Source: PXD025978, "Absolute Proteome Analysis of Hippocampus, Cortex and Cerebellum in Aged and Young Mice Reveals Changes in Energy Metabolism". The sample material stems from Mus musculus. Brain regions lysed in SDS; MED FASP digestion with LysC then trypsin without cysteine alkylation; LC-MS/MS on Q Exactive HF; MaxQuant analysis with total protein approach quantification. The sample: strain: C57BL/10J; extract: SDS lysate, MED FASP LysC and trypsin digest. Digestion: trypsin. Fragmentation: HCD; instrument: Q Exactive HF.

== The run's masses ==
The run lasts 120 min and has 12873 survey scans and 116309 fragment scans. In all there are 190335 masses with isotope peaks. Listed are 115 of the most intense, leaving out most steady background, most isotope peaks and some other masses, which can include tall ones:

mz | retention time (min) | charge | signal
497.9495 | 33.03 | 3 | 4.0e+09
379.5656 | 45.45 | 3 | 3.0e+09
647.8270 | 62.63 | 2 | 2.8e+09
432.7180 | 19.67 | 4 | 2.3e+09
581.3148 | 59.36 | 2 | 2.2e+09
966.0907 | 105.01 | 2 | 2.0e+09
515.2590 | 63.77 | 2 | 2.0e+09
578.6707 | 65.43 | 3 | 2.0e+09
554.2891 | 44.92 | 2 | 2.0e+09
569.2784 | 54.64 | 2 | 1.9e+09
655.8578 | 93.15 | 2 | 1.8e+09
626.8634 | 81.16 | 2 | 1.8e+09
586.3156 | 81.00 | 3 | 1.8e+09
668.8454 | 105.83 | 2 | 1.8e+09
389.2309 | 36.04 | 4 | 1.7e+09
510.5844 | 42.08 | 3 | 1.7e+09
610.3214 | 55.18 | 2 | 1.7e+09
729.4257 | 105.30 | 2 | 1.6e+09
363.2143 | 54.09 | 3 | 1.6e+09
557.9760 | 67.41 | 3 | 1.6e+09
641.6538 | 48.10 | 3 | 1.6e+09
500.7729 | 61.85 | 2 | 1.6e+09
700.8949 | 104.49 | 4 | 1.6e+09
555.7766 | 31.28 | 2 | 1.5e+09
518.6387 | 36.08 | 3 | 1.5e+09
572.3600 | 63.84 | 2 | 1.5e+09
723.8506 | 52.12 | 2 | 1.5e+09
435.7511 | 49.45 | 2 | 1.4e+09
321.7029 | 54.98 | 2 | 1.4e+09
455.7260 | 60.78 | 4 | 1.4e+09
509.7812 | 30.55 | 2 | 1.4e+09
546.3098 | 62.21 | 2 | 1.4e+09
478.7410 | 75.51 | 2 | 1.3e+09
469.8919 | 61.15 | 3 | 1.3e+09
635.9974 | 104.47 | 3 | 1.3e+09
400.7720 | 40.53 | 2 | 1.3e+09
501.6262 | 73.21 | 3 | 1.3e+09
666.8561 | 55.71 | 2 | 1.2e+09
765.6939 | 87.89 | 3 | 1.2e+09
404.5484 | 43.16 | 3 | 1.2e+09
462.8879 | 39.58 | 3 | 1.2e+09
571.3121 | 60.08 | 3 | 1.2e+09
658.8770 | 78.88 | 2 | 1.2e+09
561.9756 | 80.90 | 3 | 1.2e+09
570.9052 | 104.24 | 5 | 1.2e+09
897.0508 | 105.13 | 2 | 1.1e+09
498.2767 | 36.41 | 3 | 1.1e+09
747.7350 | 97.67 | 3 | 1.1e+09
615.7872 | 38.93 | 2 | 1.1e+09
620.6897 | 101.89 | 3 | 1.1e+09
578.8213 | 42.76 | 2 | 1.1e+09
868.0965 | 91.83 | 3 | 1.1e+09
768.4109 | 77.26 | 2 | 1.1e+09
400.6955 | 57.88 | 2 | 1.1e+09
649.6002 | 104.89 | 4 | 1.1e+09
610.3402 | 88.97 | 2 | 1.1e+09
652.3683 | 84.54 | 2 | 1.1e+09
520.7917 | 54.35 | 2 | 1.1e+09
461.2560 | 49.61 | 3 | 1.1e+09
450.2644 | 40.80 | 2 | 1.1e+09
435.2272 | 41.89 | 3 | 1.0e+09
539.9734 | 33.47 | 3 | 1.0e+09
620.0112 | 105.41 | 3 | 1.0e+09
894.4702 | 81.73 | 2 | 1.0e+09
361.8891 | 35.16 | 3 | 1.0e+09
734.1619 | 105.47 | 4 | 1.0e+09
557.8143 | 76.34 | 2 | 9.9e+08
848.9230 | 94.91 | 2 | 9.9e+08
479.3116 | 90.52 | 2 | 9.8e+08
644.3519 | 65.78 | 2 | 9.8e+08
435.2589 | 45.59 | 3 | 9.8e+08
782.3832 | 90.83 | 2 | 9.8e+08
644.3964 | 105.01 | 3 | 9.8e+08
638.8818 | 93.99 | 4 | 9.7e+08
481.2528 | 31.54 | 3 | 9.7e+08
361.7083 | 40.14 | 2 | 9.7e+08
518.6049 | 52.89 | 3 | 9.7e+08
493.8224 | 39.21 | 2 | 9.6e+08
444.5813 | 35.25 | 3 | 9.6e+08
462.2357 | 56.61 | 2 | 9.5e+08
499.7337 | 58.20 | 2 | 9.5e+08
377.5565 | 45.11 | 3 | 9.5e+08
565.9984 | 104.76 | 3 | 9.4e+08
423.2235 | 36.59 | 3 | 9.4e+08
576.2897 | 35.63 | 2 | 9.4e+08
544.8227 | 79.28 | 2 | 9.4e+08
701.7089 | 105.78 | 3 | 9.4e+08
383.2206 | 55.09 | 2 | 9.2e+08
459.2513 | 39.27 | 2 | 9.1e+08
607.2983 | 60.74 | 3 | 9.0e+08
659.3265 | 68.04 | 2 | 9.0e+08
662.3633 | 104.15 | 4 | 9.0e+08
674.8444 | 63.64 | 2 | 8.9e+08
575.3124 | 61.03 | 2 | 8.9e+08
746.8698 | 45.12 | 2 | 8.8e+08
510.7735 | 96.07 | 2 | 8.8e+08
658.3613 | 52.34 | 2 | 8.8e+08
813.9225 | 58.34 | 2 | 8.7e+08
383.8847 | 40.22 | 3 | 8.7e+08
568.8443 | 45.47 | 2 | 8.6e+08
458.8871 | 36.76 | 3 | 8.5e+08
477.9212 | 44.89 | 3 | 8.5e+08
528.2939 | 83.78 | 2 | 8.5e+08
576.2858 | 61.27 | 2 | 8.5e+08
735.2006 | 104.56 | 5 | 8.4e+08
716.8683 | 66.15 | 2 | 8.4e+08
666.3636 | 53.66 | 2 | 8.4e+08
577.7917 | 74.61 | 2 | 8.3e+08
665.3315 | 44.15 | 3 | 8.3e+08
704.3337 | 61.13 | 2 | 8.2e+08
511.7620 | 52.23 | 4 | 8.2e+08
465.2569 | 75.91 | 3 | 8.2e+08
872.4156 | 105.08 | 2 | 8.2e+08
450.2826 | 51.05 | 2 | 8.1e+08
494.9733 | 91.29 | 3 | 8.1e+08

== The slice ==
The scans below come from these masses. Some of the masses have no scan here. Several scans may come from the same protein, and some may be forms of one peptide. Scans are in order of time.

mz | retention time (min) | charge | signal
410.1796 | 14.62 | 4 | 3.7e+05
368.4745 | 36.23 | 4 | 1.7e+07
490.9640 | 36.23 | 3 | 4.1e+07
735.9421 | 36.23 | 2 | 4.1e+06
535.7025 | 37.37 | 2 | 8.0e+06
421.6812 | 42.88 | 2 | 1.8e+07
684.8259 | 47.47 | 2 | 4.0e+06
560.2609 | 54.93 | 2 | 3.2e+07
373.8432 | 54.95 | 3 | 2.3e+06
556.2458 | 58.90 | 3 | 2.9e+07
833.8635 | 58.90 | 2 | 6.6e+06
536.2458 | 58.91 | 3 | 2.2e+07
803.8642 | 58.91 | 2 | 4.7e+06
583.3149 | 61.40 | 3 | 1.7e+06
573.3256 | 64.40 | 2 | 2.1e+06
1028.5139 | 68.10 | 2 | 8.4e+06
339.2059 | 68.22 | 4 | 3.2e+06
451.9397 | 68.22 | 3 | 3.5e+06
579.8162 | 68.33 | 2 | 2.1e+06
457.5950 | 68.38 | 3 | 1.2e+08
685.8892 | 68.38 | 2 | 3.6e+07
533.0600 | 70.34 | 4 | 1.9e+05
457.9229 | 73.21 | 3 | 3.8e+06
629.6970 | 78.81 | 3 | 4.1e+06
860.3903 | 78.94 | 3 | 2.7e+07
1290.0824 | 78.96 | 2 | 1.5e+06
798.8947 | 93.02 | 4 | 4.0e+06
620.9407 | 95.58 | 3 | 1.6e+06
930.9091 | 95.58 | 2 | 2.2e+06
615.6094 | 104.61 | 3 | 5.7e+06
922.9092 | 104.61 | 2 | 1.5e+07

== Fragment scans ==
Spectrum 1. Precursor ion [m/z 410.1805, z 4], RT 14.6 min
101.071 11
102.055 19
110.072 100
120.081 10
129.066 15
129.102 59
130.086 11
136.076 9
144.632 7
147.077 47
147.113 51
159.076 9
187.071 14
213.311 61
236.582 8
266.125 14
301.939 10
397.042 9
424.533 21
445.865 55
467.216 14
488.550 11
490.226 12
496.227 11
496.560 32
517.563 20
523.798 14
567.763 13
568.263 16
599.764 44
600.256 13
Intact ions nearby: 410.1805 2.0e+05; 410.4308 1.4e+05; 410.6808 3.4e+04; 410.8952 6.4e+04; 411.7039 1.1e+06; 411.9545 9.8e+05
Candidate peptides: unknown

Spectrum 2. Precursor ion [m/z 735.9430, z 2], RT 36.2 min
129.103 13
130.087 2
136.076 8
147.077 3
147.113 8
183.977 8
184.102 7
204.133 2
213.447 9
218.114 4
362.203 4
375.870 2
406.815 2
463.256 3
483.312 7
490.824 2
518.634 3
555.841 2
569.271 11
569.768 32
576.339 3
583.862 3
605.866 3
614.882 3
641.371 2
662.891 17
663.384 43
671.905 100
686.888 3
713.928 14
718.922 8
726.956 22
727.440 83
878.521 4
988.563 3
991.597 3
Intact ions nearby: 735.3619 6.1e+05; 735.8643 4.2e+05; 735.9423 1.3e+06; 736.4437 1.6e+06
Candidate peptides:
1. VARREIGILTTNK | 99%
Fragment annotation: y1-H2O 129.103 | y1-NH3 130.087 | y1 147.113 | y3 362.203 | y4 463.256 | b4 483.312 | y5 576.339 | b11++ 605.866 | b12++ 662.891 | prec-NH3++ 727.440 | b8-NH3 878.521 | y9 988.563 | b9-NH3 991.597

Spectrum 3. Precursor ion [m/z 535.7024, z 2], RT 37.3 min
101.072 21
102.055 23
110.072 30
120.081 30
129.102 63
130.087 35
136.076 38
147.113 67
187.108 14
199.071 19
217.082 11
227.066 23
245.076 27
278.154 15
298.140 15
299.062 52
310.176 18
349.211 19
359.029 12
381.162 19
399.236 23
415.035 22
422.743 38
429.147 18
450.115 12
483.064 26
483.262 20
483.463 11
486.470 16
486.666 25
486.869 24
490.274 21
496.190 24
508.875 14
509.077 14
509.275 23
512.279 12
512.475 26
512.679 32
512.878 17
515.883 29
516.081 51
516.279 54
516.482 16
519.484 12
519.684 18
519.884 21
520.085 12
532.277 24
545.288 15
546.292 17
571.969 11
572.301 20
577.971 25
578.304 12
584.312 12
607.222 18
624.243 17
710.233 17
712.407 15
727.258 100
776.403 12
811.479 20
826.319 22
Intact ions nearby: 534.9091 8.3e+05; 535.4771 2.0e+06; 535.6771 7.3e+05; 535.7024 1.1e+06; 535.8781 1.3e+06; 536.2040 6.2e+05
Candidate peptides:
1. EDVCQDCMK | 99%
Fragment annotation: immonium Q 101.072 | a1 102.055 | y1-H2O 129.102 | y1-NH3 130.087 | y1 147.113 | a2 217.082 | b2-H2O 227.066 | b2 245.076 | y2 278.154 | y3 381.162 | b4-H2O 429.147 | y4 496.190 | y5-NH3 607.222 | y5 624.243 | y6-NH3 710.233 | y6 727.258 | y7 826.319

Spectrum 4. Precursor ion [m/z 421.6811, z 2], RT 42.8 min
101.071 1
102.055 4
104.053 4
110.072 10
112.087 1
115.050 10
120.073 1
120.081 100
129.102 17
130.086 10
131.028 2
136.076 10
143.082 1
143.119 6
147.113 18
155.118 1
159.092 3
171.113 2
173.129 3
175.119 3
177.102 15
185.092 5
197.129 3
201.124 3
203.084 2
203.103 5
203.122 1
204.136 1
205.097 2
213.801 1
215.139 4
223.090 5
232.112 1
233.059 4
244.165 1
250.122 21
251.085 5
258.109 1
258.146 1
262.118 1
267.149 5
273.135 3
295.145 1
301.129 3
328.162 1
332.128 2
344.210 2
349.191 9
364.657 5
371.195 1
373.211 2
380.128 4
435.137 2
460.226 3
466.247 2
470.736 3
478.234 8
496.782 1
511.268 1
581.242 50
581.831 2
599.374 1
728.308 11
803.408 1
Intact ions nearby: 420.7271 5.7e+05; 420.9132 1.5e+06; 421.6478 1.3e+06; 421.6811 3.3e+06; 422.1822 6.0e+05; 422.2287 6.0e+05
Candidate peptides:
1. GGFCEVCK | 99%
Fragment annotation: immonium E 102.055 | b2 115.050 | immonium F 120.081 | y1-H2O 129.102 | y1-NH3 130.086 | y1 147.113 | int. GF-CO 177.102 | int. VC 203.084 | int. GF 205.097 | int. FC-CO 223.090 | y2-H2O 232.112 | int. CE 233.059 | y2 250.122 | int. FC 251.085 | b3 262.118 | int. CEV 332.128 | y3 349.191 | y6++ 364.657 | int. FCE 380.128 | int. CEVC 435.137 | y4-H2O 460.226 | y4 478.234 | y5 581.242 | y6 728.308

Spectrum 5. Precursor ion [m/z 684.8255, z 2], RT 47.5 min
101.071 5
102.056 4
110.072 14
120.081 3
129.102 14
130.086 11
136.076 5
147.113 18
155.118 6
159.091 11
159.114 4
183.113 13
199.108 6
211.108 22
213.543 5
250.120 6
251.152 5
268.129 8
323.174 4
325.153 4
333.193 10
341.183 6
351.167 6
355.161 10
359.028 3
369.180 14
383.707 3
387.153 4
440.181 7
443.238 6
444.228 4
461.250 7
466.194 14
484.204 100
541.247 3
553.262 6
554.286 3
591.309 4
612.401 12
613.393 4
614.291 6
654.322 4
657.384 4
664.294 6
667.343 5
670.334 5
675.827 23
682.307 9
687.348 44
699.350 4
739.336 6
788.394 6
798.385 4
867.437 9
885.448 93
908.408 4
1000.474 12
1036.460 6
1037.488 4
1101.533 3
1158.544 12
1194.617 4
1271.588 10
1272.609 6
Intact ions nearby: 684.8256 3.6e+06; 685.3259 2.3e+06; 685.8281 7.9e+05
Candidate peptides:
1. VE(-18.01)GSEPSVTYYR | 40%
Fragment annotation: immonium E 102.056 | immonium Y 136.076 | a2 183.113 | b2 211.108 | b3-H2O 250.120 | b3 268.129 | b4 355.161 | b5-H2O 466.194 | b5 484.204 | prec-H2O++ 675.827 | y6 788.394 | y7-H2O 867.437 | y7 885.448 | y10 1158.544

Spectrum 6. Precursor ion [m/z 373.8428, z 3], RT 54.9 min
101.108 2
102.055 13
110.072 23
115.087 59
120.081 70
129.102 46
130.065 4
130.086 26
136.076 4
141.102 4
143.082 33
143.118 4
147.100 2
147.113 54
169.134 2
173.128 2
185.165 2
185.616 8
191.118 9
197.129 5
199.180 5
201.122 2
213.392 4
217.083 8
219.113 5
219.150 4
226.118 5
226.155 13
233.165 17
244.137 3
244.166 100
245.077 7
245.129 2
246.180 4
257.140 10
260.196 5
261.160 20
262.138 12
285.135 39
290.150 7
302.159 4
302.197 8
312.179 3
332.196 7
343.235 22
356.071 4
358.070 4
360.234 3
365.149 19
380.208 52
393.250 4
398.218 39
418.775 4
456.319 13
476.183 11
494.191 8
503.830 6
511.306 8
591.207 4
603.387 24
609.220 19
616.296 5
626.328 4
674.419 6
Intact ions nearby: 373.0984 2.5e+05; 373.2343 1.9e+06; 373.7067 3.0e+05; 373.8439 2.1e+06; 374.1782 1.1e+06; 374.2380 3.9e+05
Candidate peptides:
1. HFILDECDK | 99%
Fragment annotation: immonium K 101.108 | immonium E 102.055 | immonium H 110.072 | immonium F 120.081 | y1-H2O 129.102 | y1-NH3 130.086 | y1 147.113 | int. DE-CO 217.083 | int. FI-CO 233.165 | int. DE 245.077 | a2 257.140 | int. FI 261.160 | y2 262.138 | b2 285.135 | y3 365.149 | b3-H2O 380.208 | b3 398.218 | y4-H2O 476.183 | y4 494.191 | b4 511.306 | y5-H2O 591.207 | y5 609.220 | b5 626.328
Likely also present: AAFLVPK, charge 2, m/z 373.24; its peaks: b2 143.082 | y2 244.166 | b3 290.150 | y3 343.235 | y4 456.319 | y5 603.387 | y6 674.419

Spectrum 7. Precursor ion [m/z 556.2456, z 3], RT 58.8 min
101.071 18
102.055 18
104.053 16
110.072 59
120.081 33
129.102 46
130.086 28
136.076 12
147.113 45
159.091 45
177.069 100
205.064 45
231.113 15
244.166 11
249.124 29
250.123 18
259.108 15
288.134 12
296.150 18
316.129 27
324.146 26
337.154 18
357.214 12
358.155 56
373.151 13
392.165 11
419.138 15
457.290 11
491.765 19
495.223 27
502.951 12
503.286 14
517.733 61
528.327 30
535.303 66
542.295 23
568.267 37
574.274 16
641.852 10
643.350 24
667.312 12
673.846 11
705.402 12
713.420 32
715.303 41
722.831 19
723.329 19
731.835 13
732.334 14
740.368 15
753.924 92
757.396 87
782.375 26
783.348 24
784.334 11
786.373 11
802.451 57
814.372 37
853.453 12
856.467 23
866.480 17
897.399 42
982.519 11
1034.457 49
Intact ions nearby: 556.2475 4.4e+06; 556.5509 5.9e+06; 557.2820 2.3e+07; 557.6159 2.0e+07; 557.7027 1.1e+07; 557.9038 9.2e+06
Candidate peptides:
1. TCEWIHDSSLSASCK | 99%
Fragment annotation: immonium E 102.055 | immonium H 110.072 | y1-H2O 129.102 | y1-NH3 130.086 | y1 147.113 | immonium W 159.091 | a2 177.069 | b2 205.064 | y2 250.123 | y3 337.154 | int. CEW 419.138 | y5 495.223 | y10++ 517.733 | y11++ 574.274 | y12++ 667.312 | y13-H2O++ 722.831 | y13-NH3++ 723.329 | y13++ 731.835 | y13++ isotope 732.334 | y8 782.375 | y14++ 783.348 | y9 897.399 | y10 1034.457

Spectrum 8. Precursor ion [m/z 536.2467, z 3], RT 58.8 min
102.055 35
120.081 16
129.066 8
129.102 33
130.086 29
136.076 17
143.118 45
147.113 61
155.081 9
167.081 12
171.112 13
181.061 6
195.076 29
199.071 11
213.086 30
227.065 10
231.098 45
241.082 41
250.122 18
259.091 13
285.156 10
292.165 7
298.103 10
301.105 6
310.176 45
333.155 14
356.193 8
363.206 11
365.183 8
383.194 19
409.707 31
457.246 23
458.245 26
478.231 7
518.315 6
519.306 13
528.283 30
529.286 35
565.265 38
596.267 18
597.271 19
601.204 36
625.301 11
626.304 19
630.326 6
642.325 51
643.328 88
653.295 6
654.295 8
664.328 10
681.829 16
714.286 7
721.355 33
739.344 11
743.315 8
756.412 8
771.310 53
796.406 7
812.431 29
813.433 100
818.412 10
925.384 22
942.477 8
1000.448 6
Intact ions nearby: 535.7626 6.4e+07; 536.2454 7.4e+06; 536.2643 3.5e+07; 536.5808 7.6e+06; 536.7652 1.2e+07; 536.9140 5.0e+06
Candidate peptides:
1. EDCDRLGPGVSDICK | 99%
Fragment annotation: a1 102.055 | y1-H2O 129.102 | y1-NH3 130.086 | y1 147.113 | b2-H2O 227.065 | y2 250.122 | b5-H2O++ 301.105 | y3 363.206 | y8++ 409.707 | y4 478.231 | y5 565.265 | b5-H2O 601.204 | y12++ 630.326 | y6 664.328 | y13++ 681.829 | b6-H2O 714.286 | y7 721.355 | y14++ 739.344 | b7-H2O 771.310 | y8 818.412 | b9-H2O 925.384

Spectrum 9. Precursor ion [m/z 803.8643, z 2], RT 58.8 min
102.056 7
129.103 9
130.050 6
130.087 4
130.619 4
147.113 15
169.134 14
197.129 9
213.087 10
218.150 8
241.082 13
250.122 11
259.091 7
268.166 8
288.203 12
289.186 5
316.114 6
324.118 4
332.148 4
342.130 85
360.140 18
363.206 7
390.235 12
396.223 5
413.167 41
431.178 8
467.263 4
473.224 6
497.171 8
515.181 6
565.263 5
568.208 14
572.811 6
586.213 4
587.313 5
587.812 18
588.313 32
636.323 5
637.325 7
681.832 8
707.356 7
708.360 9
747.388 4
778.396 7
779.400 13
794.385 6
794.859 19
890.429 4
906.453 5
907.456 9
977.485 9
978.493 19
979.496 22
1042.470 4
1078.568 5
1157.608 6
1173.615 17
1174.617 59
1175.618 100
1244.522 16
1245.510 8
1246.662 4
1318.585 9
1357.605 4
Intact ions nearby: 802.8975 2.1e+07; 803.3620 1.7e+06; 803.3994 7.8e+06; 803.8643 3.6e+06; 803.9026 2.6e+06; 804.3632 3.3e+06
Same neutral mass as scan 8, at another charge and at about the same time. Recurring here: that scan's y1, y2, y3, y5 and y13++.
Candidate peptides:
1. EDCDRLGPGVSDICK | 90%
Fragment annotation: a1 102.056 | y1-H2O 129.103 | y1-NH3 130.087 | y1 147.113 | y2 250.122 | y3 363.206 | y5 565.263 | y11++ 572.811 | y13++ 681.832 | prec-H2O++ 794.859 | b10 1042.470 | b12 1244.522 | b13 1357.605

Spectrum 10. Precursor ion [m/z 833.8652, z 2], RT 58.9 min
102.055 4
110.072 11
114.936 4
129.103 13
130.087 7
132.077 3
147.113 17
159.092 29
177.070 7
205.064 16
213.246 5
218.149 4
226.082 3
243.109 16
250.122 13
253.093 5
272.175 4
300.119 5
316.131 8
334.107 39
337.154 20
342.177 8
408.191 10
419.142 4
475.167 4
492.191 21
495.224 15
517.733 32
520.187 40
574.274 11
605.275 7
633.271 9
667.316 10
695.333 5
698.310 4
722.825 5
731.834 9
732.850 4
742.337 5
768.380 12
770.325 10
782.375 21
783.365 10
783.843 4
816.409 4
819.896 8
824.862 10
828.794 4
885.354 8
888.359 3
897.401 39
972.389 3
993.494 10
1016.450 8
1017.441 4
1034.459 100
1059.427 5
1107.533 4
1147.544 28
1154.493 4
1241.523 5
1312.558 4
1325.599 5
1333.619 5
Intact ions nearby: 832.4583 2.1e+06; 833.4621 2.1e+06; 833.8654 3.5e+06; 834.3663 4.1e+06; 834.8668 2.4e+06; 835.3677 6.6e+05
Same neutral mass as scan 7, in a different charge state and at about the same time. Shared peaks include scan 7's y5, y8, y9, y10, y10++, y11++, y12++ and y13++.
Candidate peptides:
1. TCEWIHDSSLSASCK | 99%
Fragment annotation: immonium E 102.055 | immonium H 110.072 | y1-H2O 129.103 | y1-NH3 130.087 | y1 147.113 | immonium W 159.092 | a2 177.070 | b2 205.064 | y2 250.122 | int. HD 253.093 | int. EW 316.131 | b3 334.107 | y3 337.154 | y4 408.191 | int. CEW 419.142 | a4 492.191 | y5 495.224 | y10++ 517.733 | b4 520.187 | y11++ 574.274 | a5 605.275 | b5 633.271 | y12++ 667.316 | y7 695.333 | y13-H2O++ 722.825 | y13++ 731.834 | a6 742.337 | b6 770.325 | y8 782.375 | prec-H2O++ 824.862 | b7 885.354 | y9 897.401 | b8 972.389 | y10-H2O 1016.450 | y10-NH3 1017.441 | y10 1034.459 | b9 1059.427 | y11 1147.544 | b10-H2O 1154.493 | b11-H2O 1241.523 | b12-H2O 1312.558 | y12 1333.619

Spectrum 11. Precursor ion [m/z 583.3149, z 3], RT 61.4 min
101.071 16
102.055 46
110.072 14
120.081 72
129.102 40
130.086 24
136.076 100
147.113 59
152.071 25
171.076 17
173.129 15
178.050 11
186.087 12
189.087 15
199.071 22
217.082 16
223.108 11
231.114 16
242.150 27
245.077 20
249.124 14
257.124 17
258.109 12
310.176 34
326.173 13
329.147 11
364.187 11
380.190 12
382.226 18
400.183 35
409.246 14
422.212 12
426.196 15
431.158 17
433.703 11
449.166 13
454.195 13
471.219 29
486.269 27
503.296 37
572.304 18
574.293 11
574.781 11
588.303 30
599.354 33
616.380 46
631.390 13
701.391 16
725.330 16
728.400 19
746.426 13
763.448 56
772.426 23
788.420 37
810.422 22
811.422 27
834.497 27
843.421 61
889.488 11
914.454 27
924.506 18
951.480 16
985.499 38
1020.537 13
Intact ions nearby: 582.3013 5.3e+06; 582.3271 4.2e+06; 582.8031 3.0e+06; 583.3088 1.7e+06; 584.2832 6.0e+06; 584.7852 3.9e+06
Candidate peptides:
1. RISEIEDAAFLAREK | 99%
Fragment annotation: immonium E 102.055 | immonium F 120.081 | y1-H2O 129.102 | y1-NH3 130.086 | y1 147.113 | int. DAA 258.109 | y6++ 382.226 | b7++ 422.212 | b4 486.269 | y4 503.296 | b5 599.354 | y5 616.380 | b6 728.400 | y6-NH3 746.426 | y6 763.448 | y7 834.497 | b7 843.421 | b8 914.454 | b9 985.499 | y9 1020.537

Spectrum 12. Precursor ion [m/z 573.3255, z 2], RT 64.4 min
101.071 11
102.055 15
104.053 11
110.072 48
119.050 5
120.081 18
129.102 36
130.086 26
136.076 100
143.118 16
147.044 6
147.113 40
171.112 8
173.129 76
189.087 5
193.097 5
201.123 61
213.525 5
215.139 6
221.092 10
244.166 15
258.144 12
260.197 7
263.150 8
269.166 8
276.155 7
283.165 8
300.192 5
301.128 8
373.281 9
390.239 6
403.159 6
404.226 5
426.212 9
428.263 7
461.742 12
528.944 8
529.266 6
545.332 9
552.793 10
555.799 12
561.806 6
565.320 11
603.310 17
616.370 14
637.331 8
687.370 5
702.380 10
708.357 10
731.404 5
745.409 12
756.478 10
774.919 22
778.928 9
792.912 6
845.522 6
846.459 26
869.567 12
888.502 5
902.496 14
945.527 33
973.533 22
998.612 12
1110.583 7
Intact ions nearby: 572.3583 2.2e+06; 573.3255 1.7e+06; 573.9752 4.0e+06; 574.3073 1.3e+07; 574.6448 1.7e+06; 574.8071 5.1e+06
Candidate peptides:
1. TVVTEAGN(+0.98)LLK | 98%
Fragment annotation: immonium E 102.055 | y1-H2O 129.102 | y1-NH3 130.086 | y1 147.113 | a2 173.129 | b2 201.123 | y2 260.197 | b3 300.192 | y3 373.281 | y5 545.332 | y6 616.370 | y7 745.409 | y8 846.459 | y9 945.527

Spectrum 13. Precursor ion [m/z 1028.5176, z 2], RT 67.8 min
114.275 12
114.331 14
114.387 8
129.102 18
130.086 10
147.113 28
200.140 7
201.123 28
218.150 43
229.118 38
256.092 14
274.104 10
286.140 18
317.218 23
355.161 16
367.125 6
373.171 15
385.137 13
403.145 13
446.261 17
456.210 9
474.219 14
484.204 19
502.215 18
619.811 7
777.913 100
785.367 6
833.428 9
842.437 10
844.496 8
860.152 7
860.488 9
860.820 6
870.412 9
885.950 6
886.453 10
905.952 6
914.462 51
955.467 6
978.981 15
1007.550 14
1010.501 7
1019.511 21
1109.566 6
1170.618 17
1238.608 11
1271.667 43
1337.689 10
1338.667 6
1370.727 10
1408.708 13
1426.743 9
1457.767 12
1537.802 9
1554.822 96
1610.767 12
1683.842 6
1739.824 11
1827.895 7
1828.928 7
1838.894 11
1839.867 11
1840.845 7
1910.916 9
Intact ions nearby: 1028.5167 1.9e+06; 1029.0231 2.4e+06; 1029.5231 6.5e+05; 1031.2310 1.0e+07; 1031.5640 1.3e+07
Candidate peptides:
1. VEGSEPSVTYYRLEEVAK | 99%
Fragment annotation: y1-H2O 129.102 | y1-NH3 130.086 | y1 147.113 | y2-H2O 200.140 | a2 201.123 | y2 218.150 | b2 229.118 | int. EGS-H2O 256.092 | int. EGS 274.104 | b3 286.140 | y3 317.218 | b4-H2O 355.161 | b4 373.171 | int. EGSE 403.145 | y4 446.261 | a5 474.219 | b5-H2O 484.204 | b5 502.215 | y13++ 777.913 | b8 785.367 | y14-H2O++ 833.428 | y14++ 842.437 | y7 844.496 | b15++ 870.412 | y15++ 885.950 | y15++ isotope 886.453 | y16-NH3++ 905.952 | y16++ 914.462 | b17++ 955.467 | y17++ 978.981 | y8 1007.550 | prec-H2O++ 1019.511 | y9 1170.618 | y10 1271.667 | y11 1370.727 | y12 1457.767 | y13-NH3 1537.802 | y13 1554.822 | b14 1610.767 | y14 1683.842 | b15 1739.824 | y16 1827.895 | b16 1838.894

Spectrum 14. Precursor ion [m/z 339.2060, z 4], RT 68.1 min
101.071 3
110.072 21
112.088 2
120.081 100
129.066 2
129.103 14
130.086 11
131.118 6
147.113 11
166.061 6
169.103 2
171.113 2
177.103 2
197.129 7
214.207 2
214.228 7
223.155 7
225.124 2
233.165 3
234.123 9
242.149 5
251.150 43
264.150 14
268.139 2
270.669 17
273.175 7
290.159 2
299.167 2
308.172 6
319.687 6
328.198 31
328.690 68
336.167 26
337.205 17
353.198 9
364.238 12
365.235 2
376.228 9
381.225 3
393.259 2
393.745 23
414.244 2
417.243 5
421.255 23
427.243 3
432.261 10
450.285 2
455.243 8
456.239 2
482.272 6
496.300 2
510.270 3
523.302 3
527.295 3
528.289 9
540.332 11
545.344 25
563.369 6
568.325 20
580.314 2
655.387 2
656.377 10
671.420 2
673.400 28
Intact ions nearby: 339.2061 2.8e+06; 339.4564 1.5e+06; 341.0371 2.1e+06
Candidate peptides:
1. LHLGFIQIREK | 99%
Fragment annotation: immonium Q 101.071 | immonium H 110.072 | immonium R-NH3 112.088 | immonium F 120.081 | y1-H2O 129.103 | y1-NH3 130.086 | y1 147.113 | int. LG 171.113 | a2 223.155 | int. IQ 242.149 | b2 251.150 | y4++ 273.175 | int. HLG 308.172 | y5-H2O++ 328.198 | y5-NH3++ 328.690 | y5++ 337.205 | b3 364.238 | a4 393.259 | y6++ 393.745 | y10+++ 414.244 | b4 421.255 | y3 432.261 | int. HLGF 455.243 | int. QIRE 527.295 | a5 540.332 | y4 545.344 | b5 568.325 | y5-H2O 655.387 | y5-NH3 656.377 | y5 673.400

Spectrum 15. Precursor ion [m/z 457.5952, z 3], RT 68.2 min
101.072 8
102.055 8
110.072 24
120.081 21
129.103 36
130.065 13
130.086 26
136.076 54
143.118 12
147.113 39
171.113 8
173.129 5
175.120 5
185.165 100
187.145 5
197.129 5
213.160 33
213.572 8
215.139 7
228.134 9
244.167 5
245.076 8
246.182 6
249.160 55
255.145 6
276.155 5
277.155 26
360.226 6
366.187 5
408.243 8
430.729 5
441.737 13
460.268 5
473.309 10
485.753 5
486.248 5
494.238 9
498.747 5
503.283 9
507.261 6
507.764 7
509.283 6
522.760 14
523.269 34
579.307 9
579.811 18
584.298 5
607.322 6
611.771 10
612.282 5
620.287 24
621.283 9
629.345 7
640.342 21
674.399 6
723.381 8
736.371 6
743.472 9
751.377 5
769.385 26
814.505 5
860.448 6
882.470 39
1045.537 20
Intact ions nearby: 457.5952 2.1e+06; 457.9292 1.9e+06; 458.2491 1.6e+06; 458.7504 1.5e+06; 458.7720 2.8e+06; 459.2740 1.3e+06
Candidate peptides:
1. LVLYLEHNLEK | 99%
Fragment annotation: immonium E 102.055 | immonium H 110.072 | y1-H2O 129.103 | y1-NH3 130.086 | immonium Y 136.076 | y1 147.113 | a2 185.165 | b2 213.160 | int. NL 228.134 | int. LY-CO 249.160 | y2 276.155 | int. LY 277.155 | y7++ 441.737 | int. LEHN 494.238 | y4 503.283 | y8++ 523.269 | y9++ 579.811 | y10++ 629.345 | y5 640.342 | y6-H2O 751.377 | y6 769.385 | y7 882.470 | y8 1045.537

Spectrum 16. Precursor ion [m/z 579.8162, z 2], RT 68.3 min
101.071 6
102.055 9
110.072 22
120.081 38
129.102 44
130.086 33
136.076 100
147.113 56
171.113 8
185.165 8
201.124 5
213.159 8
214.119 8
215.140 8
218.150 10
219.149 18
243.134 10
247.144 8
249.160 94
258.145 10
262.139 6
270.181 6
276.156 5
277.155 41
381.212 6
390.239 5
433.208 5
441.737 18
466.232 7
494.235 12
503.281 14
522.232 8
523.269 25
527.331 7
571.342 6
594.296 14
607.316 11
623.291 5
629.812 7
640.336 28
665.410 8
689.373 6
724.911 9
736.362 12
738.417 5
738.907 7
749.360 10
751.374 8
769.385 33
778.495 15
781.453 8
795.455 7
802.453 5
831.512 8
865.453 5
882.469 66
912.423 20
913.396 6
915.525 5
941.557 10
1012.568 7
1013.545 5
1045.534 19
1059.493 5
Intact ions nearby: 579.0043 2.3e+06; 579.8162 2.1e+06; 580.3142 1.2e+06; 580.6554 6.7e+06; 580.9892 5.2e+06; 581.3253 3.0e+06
Compared with scan 15, the neutral mass is about 212.15 Da lighter. Recurring here: that scan's y2, y4, y5, y6, y7, y7++, y8 and y8++.
Candidate peptides:
1. LYLEHNLEK | 90%
Fragment annotation: immonium E 102.055 | immonium H 110.072 | y1-H2O 129.102 | y1-NH3 130.086 | immonium Y 136.076 | y1 147.113 | int. LE-CO 215.140 | int. LE 243.134 | a2 249.160 | y2-H2O 258.145 | y2 276.156 | b2 277.155 | b3 390.239 | y7++ 441.737 | int. LEHN 494.235 | y4 503.281 | y8++ 523.269 | y5 640.336 | y6-H2O 751.374 | y6 769.385 | b7-H2O 865.453 | y7 882.469 | y8 1045.534

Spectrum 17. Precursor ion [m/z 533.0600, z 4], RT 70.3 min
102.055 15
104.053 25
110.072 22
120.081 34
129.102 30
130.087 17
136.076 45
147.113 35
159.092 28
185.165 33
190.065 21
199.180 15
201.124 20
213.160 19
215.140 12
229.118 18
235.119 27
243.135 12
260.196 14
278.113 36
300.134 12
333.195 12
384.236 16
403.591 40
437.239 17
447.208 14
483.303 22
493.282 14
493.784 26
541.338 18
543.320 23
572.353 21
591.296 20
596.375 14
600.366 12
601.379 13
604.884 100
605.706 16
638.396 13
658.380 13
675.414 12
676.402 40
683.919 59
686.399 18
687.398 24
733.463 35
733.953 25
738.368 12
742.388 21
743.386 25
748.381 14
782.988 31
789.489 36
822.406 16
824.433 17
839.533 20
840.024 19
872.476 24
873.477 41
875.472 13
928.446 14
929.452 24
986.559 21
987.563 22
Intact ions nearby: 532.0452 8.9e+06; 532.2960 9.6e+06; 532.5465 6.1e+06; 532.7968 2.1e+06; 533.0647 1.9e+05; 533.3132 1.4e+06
Candidate peptides:
1. NCPHIVVGTPGRILALARNK | 90%
Fragment annotation: immonium H 110.072 | y1-H2O 129.102 | y1-NH3 130.087 | y1 147.113 | a2 190.065 | y11+++ 403.591 | y11-NH3++ 596.375 | y5 601.379 | y11++ 604.884 | y17+++ 605.706 | y13++ 683.919 | y15++ 782.988 | y16++ 839.533
Likely also present: GRVAVGSDADLVIWNPRATK, charge 4, m/z 532.05; its peaks: b4 384.236 | b5 483.303 | y5 572.353 | y6 686.399 | b8 742.388 | y7 872.476 | b10 928.446

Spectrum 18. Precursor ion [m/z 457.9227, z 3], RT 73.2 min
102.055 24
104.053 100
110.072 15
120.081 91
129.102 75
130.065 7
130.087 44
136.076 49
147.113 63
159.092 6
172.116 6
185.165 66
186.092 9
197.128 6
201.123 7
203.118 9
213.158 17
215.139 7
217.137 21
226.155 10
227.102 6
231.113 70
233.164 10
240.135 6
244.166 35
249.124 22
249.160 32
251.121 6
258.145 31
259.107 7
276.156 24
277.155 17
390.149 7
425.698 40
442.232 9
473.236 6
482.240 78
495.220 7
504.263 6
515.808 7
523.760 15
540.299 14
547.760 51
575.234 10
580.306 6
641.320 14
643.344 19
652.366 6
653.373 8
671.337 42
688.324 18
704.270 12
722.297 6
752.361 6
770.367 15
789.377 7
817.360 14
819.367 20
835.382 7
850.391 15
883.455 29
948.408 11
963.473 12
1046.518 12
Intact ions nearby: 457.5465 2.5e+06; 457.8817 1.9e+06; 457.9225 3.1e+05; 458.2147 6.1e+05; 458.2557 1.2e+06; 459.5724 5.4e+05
Relative to scan 15, this peptide measures about 0.98 Da heavier. Shared peaks include that scan's b2, y1 and y2. Moved by the same mass, divided by the ion's charge: that scan's y4 to 504.263, y5 to 641.320, y6 to 770.367, y7 to 883.455, y7++ to 442.232.
Candidate peptides:
1. LVLYLEHN(+0.98)LEK | 95%
Fragment annotation: immonium E 102.055 | immonium H 110.072 | y1-H2O 129.102 | y1-NH3 130.087 | immonium Y 136.076 | y1 147.113 | a2 185.165 | b2 213.158 | y2-H2O 258.145 | y2 276.156 | y7++ 442.232 | int. LEHN(+0.98) 495.220 | y4 504.263 | y8++ 523.760 | b9-NH3++ 540.299 | y9++ 580.306 | y5 641.320 | y6-H2O 752.361 | y6 770.367 | y7 883.455 | y8 1046.518

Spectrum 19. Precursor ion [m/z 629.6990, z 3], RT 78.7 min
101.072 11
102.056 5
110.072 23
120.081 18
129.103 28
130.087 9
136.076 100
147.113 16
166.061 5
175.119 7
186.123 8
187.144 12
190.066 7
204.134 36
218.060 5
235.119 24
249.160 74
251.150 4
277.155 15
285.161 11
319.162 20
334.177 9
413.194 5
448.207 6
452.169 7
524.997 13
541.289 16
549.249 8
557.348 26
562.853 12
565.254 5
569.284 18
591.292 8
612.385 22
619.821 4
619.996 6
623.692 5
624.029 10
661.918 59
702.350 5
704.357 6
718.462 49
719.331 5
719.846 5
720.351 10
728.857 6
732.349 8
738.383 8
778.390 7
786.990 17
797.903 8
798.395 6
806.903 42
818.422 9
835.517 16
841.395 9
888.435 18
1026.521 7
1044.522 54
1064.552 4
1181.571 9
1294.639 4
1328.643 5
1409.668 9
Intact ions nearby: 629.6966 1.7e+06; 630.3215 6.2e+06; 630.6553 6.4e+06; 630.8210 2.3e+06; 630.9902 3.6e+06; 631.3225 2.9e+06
Against scan 17, this peptide measures about 242.14 Da lighter. Shifted by that mass, divided by the ion's charge: that scan's y13++ to 562.853 (y11++ here), y15++ to 661.918 (y13++ here), y16++ to 718.462 (y14++ here), y17+++ to 524.997 (y15+++ here).
Candidate peptides:
1. NCPHIVVGTPGRILALAR | 90%
Fragment annotation: immonium H 110.072 | y1 175.119 | a2 190.066 | b2 218.060 | b4 452.169 | y15+++ 524.997 | y16+++ 557.348 | y11++ 562.853 | b5 565.254 | y12++ 612.385 | prec-H2O+++ 623.692 | prec-NH3+++ 624.029 | y13++ 661.918 | y14++ 718.462 | y15++ 786.990 | y16++ 835.517

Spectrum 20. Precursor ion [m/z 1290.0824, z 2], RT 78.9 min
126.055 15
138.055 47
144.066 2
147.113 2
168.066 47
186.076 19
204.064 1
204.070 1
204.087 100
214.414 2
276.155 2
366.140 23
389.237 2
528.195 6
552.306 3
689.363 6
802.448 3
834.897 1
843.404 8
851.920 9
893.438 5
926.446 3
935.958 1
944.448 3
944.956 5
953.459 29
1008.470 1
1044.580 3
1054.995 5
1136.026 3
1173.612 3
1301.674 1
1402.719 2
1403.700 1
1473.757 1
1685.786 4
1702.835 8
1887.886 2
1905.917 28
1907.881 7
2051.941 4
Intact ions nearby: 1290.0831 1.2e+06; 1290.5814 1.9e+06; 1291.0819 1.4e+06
Candidate peptides:
1. DN(+876.32)ATQEEILHYLEK | 90%
Fragment annotation: HexNAc fragment oxonium 138.055 | HexNAc fragment oxonium 144.066 | y1 147.113 | HexNAc-2H2O oxonium 168.066 | HexNAc-H2O oxonium 186.076 | HexNAc oxonium 204.087 | y2 276.155 | HexHexNAc oxonium 366.140 | y3 389.237 | Hex2HexNAc oxonium 528.195 | y4 552.306 | y5 689.363 | y6 802.448 | Y0++ 851.920 | Y1++ 953.459 | y8 1044.580 | Y2++ 1054.995 | Y3++ 1136.026 | y9 1173.612 | y10 1301.674 | y11 1402.719 | y12 1473.757 | Y0 1702.835 | Y1 1905.917 | Y1+Fuc 2051.941

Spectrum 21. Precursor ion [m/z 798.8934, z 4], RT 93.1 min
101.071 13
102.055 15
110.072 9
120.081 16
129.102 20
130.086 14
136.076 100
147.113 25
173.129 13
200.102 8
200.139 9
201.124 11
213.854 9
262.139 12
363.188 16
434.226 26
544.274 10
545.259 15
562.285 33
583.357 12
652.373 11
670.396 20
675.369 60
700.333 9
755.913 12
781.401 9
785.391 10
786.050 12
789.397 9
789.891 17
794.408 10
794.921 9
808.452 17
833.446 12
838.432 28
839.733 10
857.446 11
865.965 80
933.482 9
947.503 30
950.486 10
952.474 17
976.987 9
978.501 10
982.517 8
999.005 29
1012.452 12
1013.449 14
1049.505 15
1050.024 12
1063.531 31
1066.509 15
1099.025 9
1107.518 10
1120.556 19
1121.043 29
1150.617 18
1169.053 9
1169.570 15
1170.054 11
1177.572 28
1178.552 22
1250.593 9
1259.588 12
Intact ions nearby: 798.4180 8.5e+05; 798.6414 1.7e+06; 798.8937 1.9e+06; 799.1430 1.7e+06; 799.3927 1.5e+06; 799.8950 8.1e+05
Candidate peptides:
1. RALIESYQNLTRVADYCENNYIQATDK picked at isotope +1 | 98%
Fragment annotation: immonium Q 101.071 | immonium E 102.055 | y1-H2O 129.102 | y1-NH3 130.086 | immonium Y 136.076 | y1 147.113 | int. QA 200.102 | y2 262.139 | y3 363.188 | y4 434.226 | y5-H2O 544.274 | y5-NH3 545.259 | y5 562.285 | b5 583.357 | b6-H2O 652.373 | b6 670.396 | y6 675.369 | b20+++ 785.391 | b14++ 808.452 | b7 833.446 | y7 838.432 | b21+++ 839.733 | b15-NH3++ 857.446 | b15++ 865.965 | b16++ 947.503 | y8 952.474 | b17++ 999.005 | y9-NH3 1049.505 | b18++ 1063.531 | y9 1066.509 | y19-NH3++ 1107.518 | b19++ 1120.556 | b20-NH3++ 1169.053 | b20++ 1177.572 | y10-NH3 1178.552 | b21-NH3++ 1250.593

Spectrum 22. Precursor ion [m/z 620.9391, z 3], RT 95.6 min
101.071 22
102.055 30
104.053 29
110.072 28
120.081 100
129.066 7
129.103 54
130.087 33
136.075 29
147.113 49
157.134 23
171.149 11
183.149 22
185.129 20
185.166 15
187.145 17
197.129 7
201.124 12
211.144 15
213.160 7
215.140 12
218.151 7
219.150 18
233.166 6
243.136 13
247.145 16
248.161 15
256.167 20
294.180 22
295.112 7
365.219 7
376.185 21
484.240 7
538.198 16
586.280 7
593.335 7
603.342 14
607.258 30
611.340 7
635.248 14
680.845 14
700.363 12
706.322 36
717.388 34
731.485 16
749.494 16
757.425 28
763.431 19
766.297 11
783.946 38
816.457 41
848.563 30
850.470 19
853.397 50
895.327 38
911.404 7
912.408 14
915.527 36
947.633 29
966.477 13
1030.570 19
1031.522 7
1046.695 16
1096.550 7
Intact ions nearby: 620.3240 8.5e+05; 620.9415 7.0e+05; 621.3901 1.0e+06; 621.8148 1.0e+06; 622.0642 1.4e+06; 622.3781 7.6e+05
Candidate peptides:
1. FM(+15.99)QDPMEIFVDDETK | 99%
Fragment annotation: immonium Q 101.071 | immonium E 102.055 | immonium M 104.053 | immonium F 120.081 | y1-H2O 129.103 | y1-NH3 130.087 | y1 147.113 | y2 248.161 | b2 295.112 | b4 538.198 | y5 607.258 | b5 635.248 | y6 706.322 | b6 766.297 | y7 853.397 | b7 895.327 | y8 966.477
Likely also present: KPIPLLSVVVVNSQLQK, charge 3, m/z 621.39; its peaks: y6 717.388 | b7 749.494 | y7 816.457 | b8 848.563 | y8 915.527 | b9 947.633 | b10 1046.695

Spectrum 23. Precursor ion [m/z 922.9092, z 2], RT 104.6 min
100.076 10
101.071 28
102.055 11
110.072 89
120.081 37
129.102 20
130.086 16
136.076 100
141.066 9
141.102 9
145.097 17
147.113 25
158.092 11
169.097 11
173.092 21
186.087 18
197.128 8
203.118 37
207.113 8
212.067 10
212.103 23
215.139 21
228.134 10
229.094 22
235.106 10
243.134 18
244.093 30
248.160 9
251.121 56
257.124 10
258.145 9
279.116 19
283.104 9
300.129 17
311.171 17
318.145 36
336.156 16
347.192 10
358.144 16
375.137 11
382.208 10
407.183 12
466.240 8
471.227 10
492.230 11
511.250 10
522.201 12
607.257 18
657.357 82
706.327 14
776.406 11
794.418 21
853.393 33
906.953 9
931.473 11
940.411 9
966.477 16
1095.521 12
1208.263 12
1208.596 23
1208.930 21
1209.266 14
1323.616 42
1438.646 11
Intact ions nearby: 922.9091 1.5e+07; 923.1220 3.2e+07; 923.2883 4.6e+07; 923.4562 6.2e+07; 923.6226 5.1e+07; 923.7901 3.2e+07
Relative to scan 22, this peptide measures about 15.99 Da lighter. Shared peaks include that scan's y1, y2, y5, y6, y7 and y8. Shifted by that mass: that scan's b2 to 279.116, b4 to 522.201.
Candidate peptides:
1. FMQDPMEIFVDDETK | 99%
Fragment annotation: immonium Q 101.071 | immonium E 102.055 | immonium F 120.081 | y1-H2O 129.102 | y1-NH3 130.086 | y1 147.113 | y2 248.160 | a2 251.121 | b2 279.116 | int. PME 358.144 | int. PMEI 471.227 | y4 492.230 | b4 522.201 | y5 607.257 | y6 706.327 | y7 853.393 | y8 966.477 | y9 1095.521 | y11 1323.616 | y12 1438.646

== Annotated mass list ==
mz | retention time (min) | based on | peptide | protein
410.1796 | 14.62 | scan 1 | unknown | -
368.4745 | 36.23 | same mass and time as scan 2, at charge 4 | VARREIGILTTNK | Abi1 (or a close relative)
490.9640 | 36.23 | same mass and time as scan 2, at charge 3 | VARREIGILTTNK | Abi1 (or a close relative)
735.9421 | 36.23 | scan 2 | VARREIGILTTNK | Abi1 (or a close relative)
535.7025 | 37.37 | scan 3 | EDVCQDCMK | Psap
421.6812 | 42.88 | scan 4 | GGFCEVCK | Psap
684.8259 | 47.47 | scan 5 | VE(-18.01)GSEPSVTYYR (only a guess) | Cyb5b, if the peptide is right
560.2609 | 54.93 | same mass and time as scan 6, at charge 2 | HFILDECDK | Ddx39b
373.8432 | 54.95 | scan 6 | HFILDECDK | Ddx39b
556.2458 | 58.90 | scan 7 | TCEWIHDSSLSASCK | Psap
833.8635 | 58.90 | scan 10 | TCEWIHDSSLSASCK | Psap
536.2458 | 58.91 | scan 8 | EDCDRLGPGVSDICK | Psap
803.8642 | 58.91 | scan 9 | EDCDRLGPGVSDICK | Psap
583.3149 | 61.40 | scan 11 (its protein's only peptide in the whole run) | RISEIEDAAFLAREK | Erlin1 (rests on one peptide)
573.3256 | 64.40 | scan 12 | TVVTEAGN(+0.98)LLK | Psap
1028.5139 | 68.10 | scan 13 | VEGSEPSVTYYRLEEVAK | Cyb5b
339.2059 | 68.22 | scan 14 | LHLGFIQIREK | Luc7l
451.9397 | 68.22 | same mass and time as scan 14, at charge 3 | LHLGFIQIREK | Luc7l
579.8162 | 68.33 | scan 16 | LYLEHNLEK | Psap
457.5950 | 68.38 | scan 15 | LVLYLEHNLEK | Psap
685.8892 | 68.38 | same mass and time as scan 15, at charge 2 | LVLYLEHNLEK | Psap
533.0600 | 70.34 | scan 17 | NCPHIVVGTPGRILALARNK | Ddx39b
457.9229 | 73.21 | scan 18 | LVLYLEHN(+0.98)LEK | Psap
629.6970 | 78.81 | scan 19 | NCPHIVVGTPGRILALAR | Ddx39b
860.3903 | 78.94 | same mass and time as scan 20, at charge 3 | DN(+876.32)ATQEEILHYLEK | Psap
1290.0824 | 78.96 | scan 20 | DN(+876.32)ATQEEILHYLEK | Psap
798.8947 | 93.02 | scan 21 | RALIESYQNLTRVADYCENNYIQATDK picked at isotope +1 | Abi1
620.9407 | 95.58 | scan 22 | FM(+15.99)QDPMEIFVDDETK | Ddx39b
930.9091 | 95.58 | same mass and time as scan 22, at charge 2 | FM(+15.99)QDPMEIFVDDETK | Ddx39b
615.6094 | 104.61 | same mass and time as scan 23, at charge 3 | FMQDPMEIFVDDETK | Ddx39b
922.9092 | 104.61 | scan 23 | FMQDPMEIFVDDETK | Ddx39b

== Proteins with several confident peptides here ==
- Scans 2 and 21: 2 peptides of Abl interactor 1 (Abi1, Q8CBW3). These scans cover residues 17-43 and 104-116 of its 481 residues. 1 of the peptides could also come from a close relative.
- Scans 3, 4, 7, 8, 9, 10, 12, 15, 16, 18 and 20: 8 peptides of Prosaposin (Psap, Q61207). These scans cover residues 68-107, 194-202, 227-241, 439-446 and 448-458 of its 557 residues.
- Scans 6, 17, 19, 22 and 23: 4 peptides of Spliceosome RNA helicase Ddx39b (Ddx39b, Q9Z1N5). These scans cover residues 164-183, 192-200 and 242-256 of its 428 residues.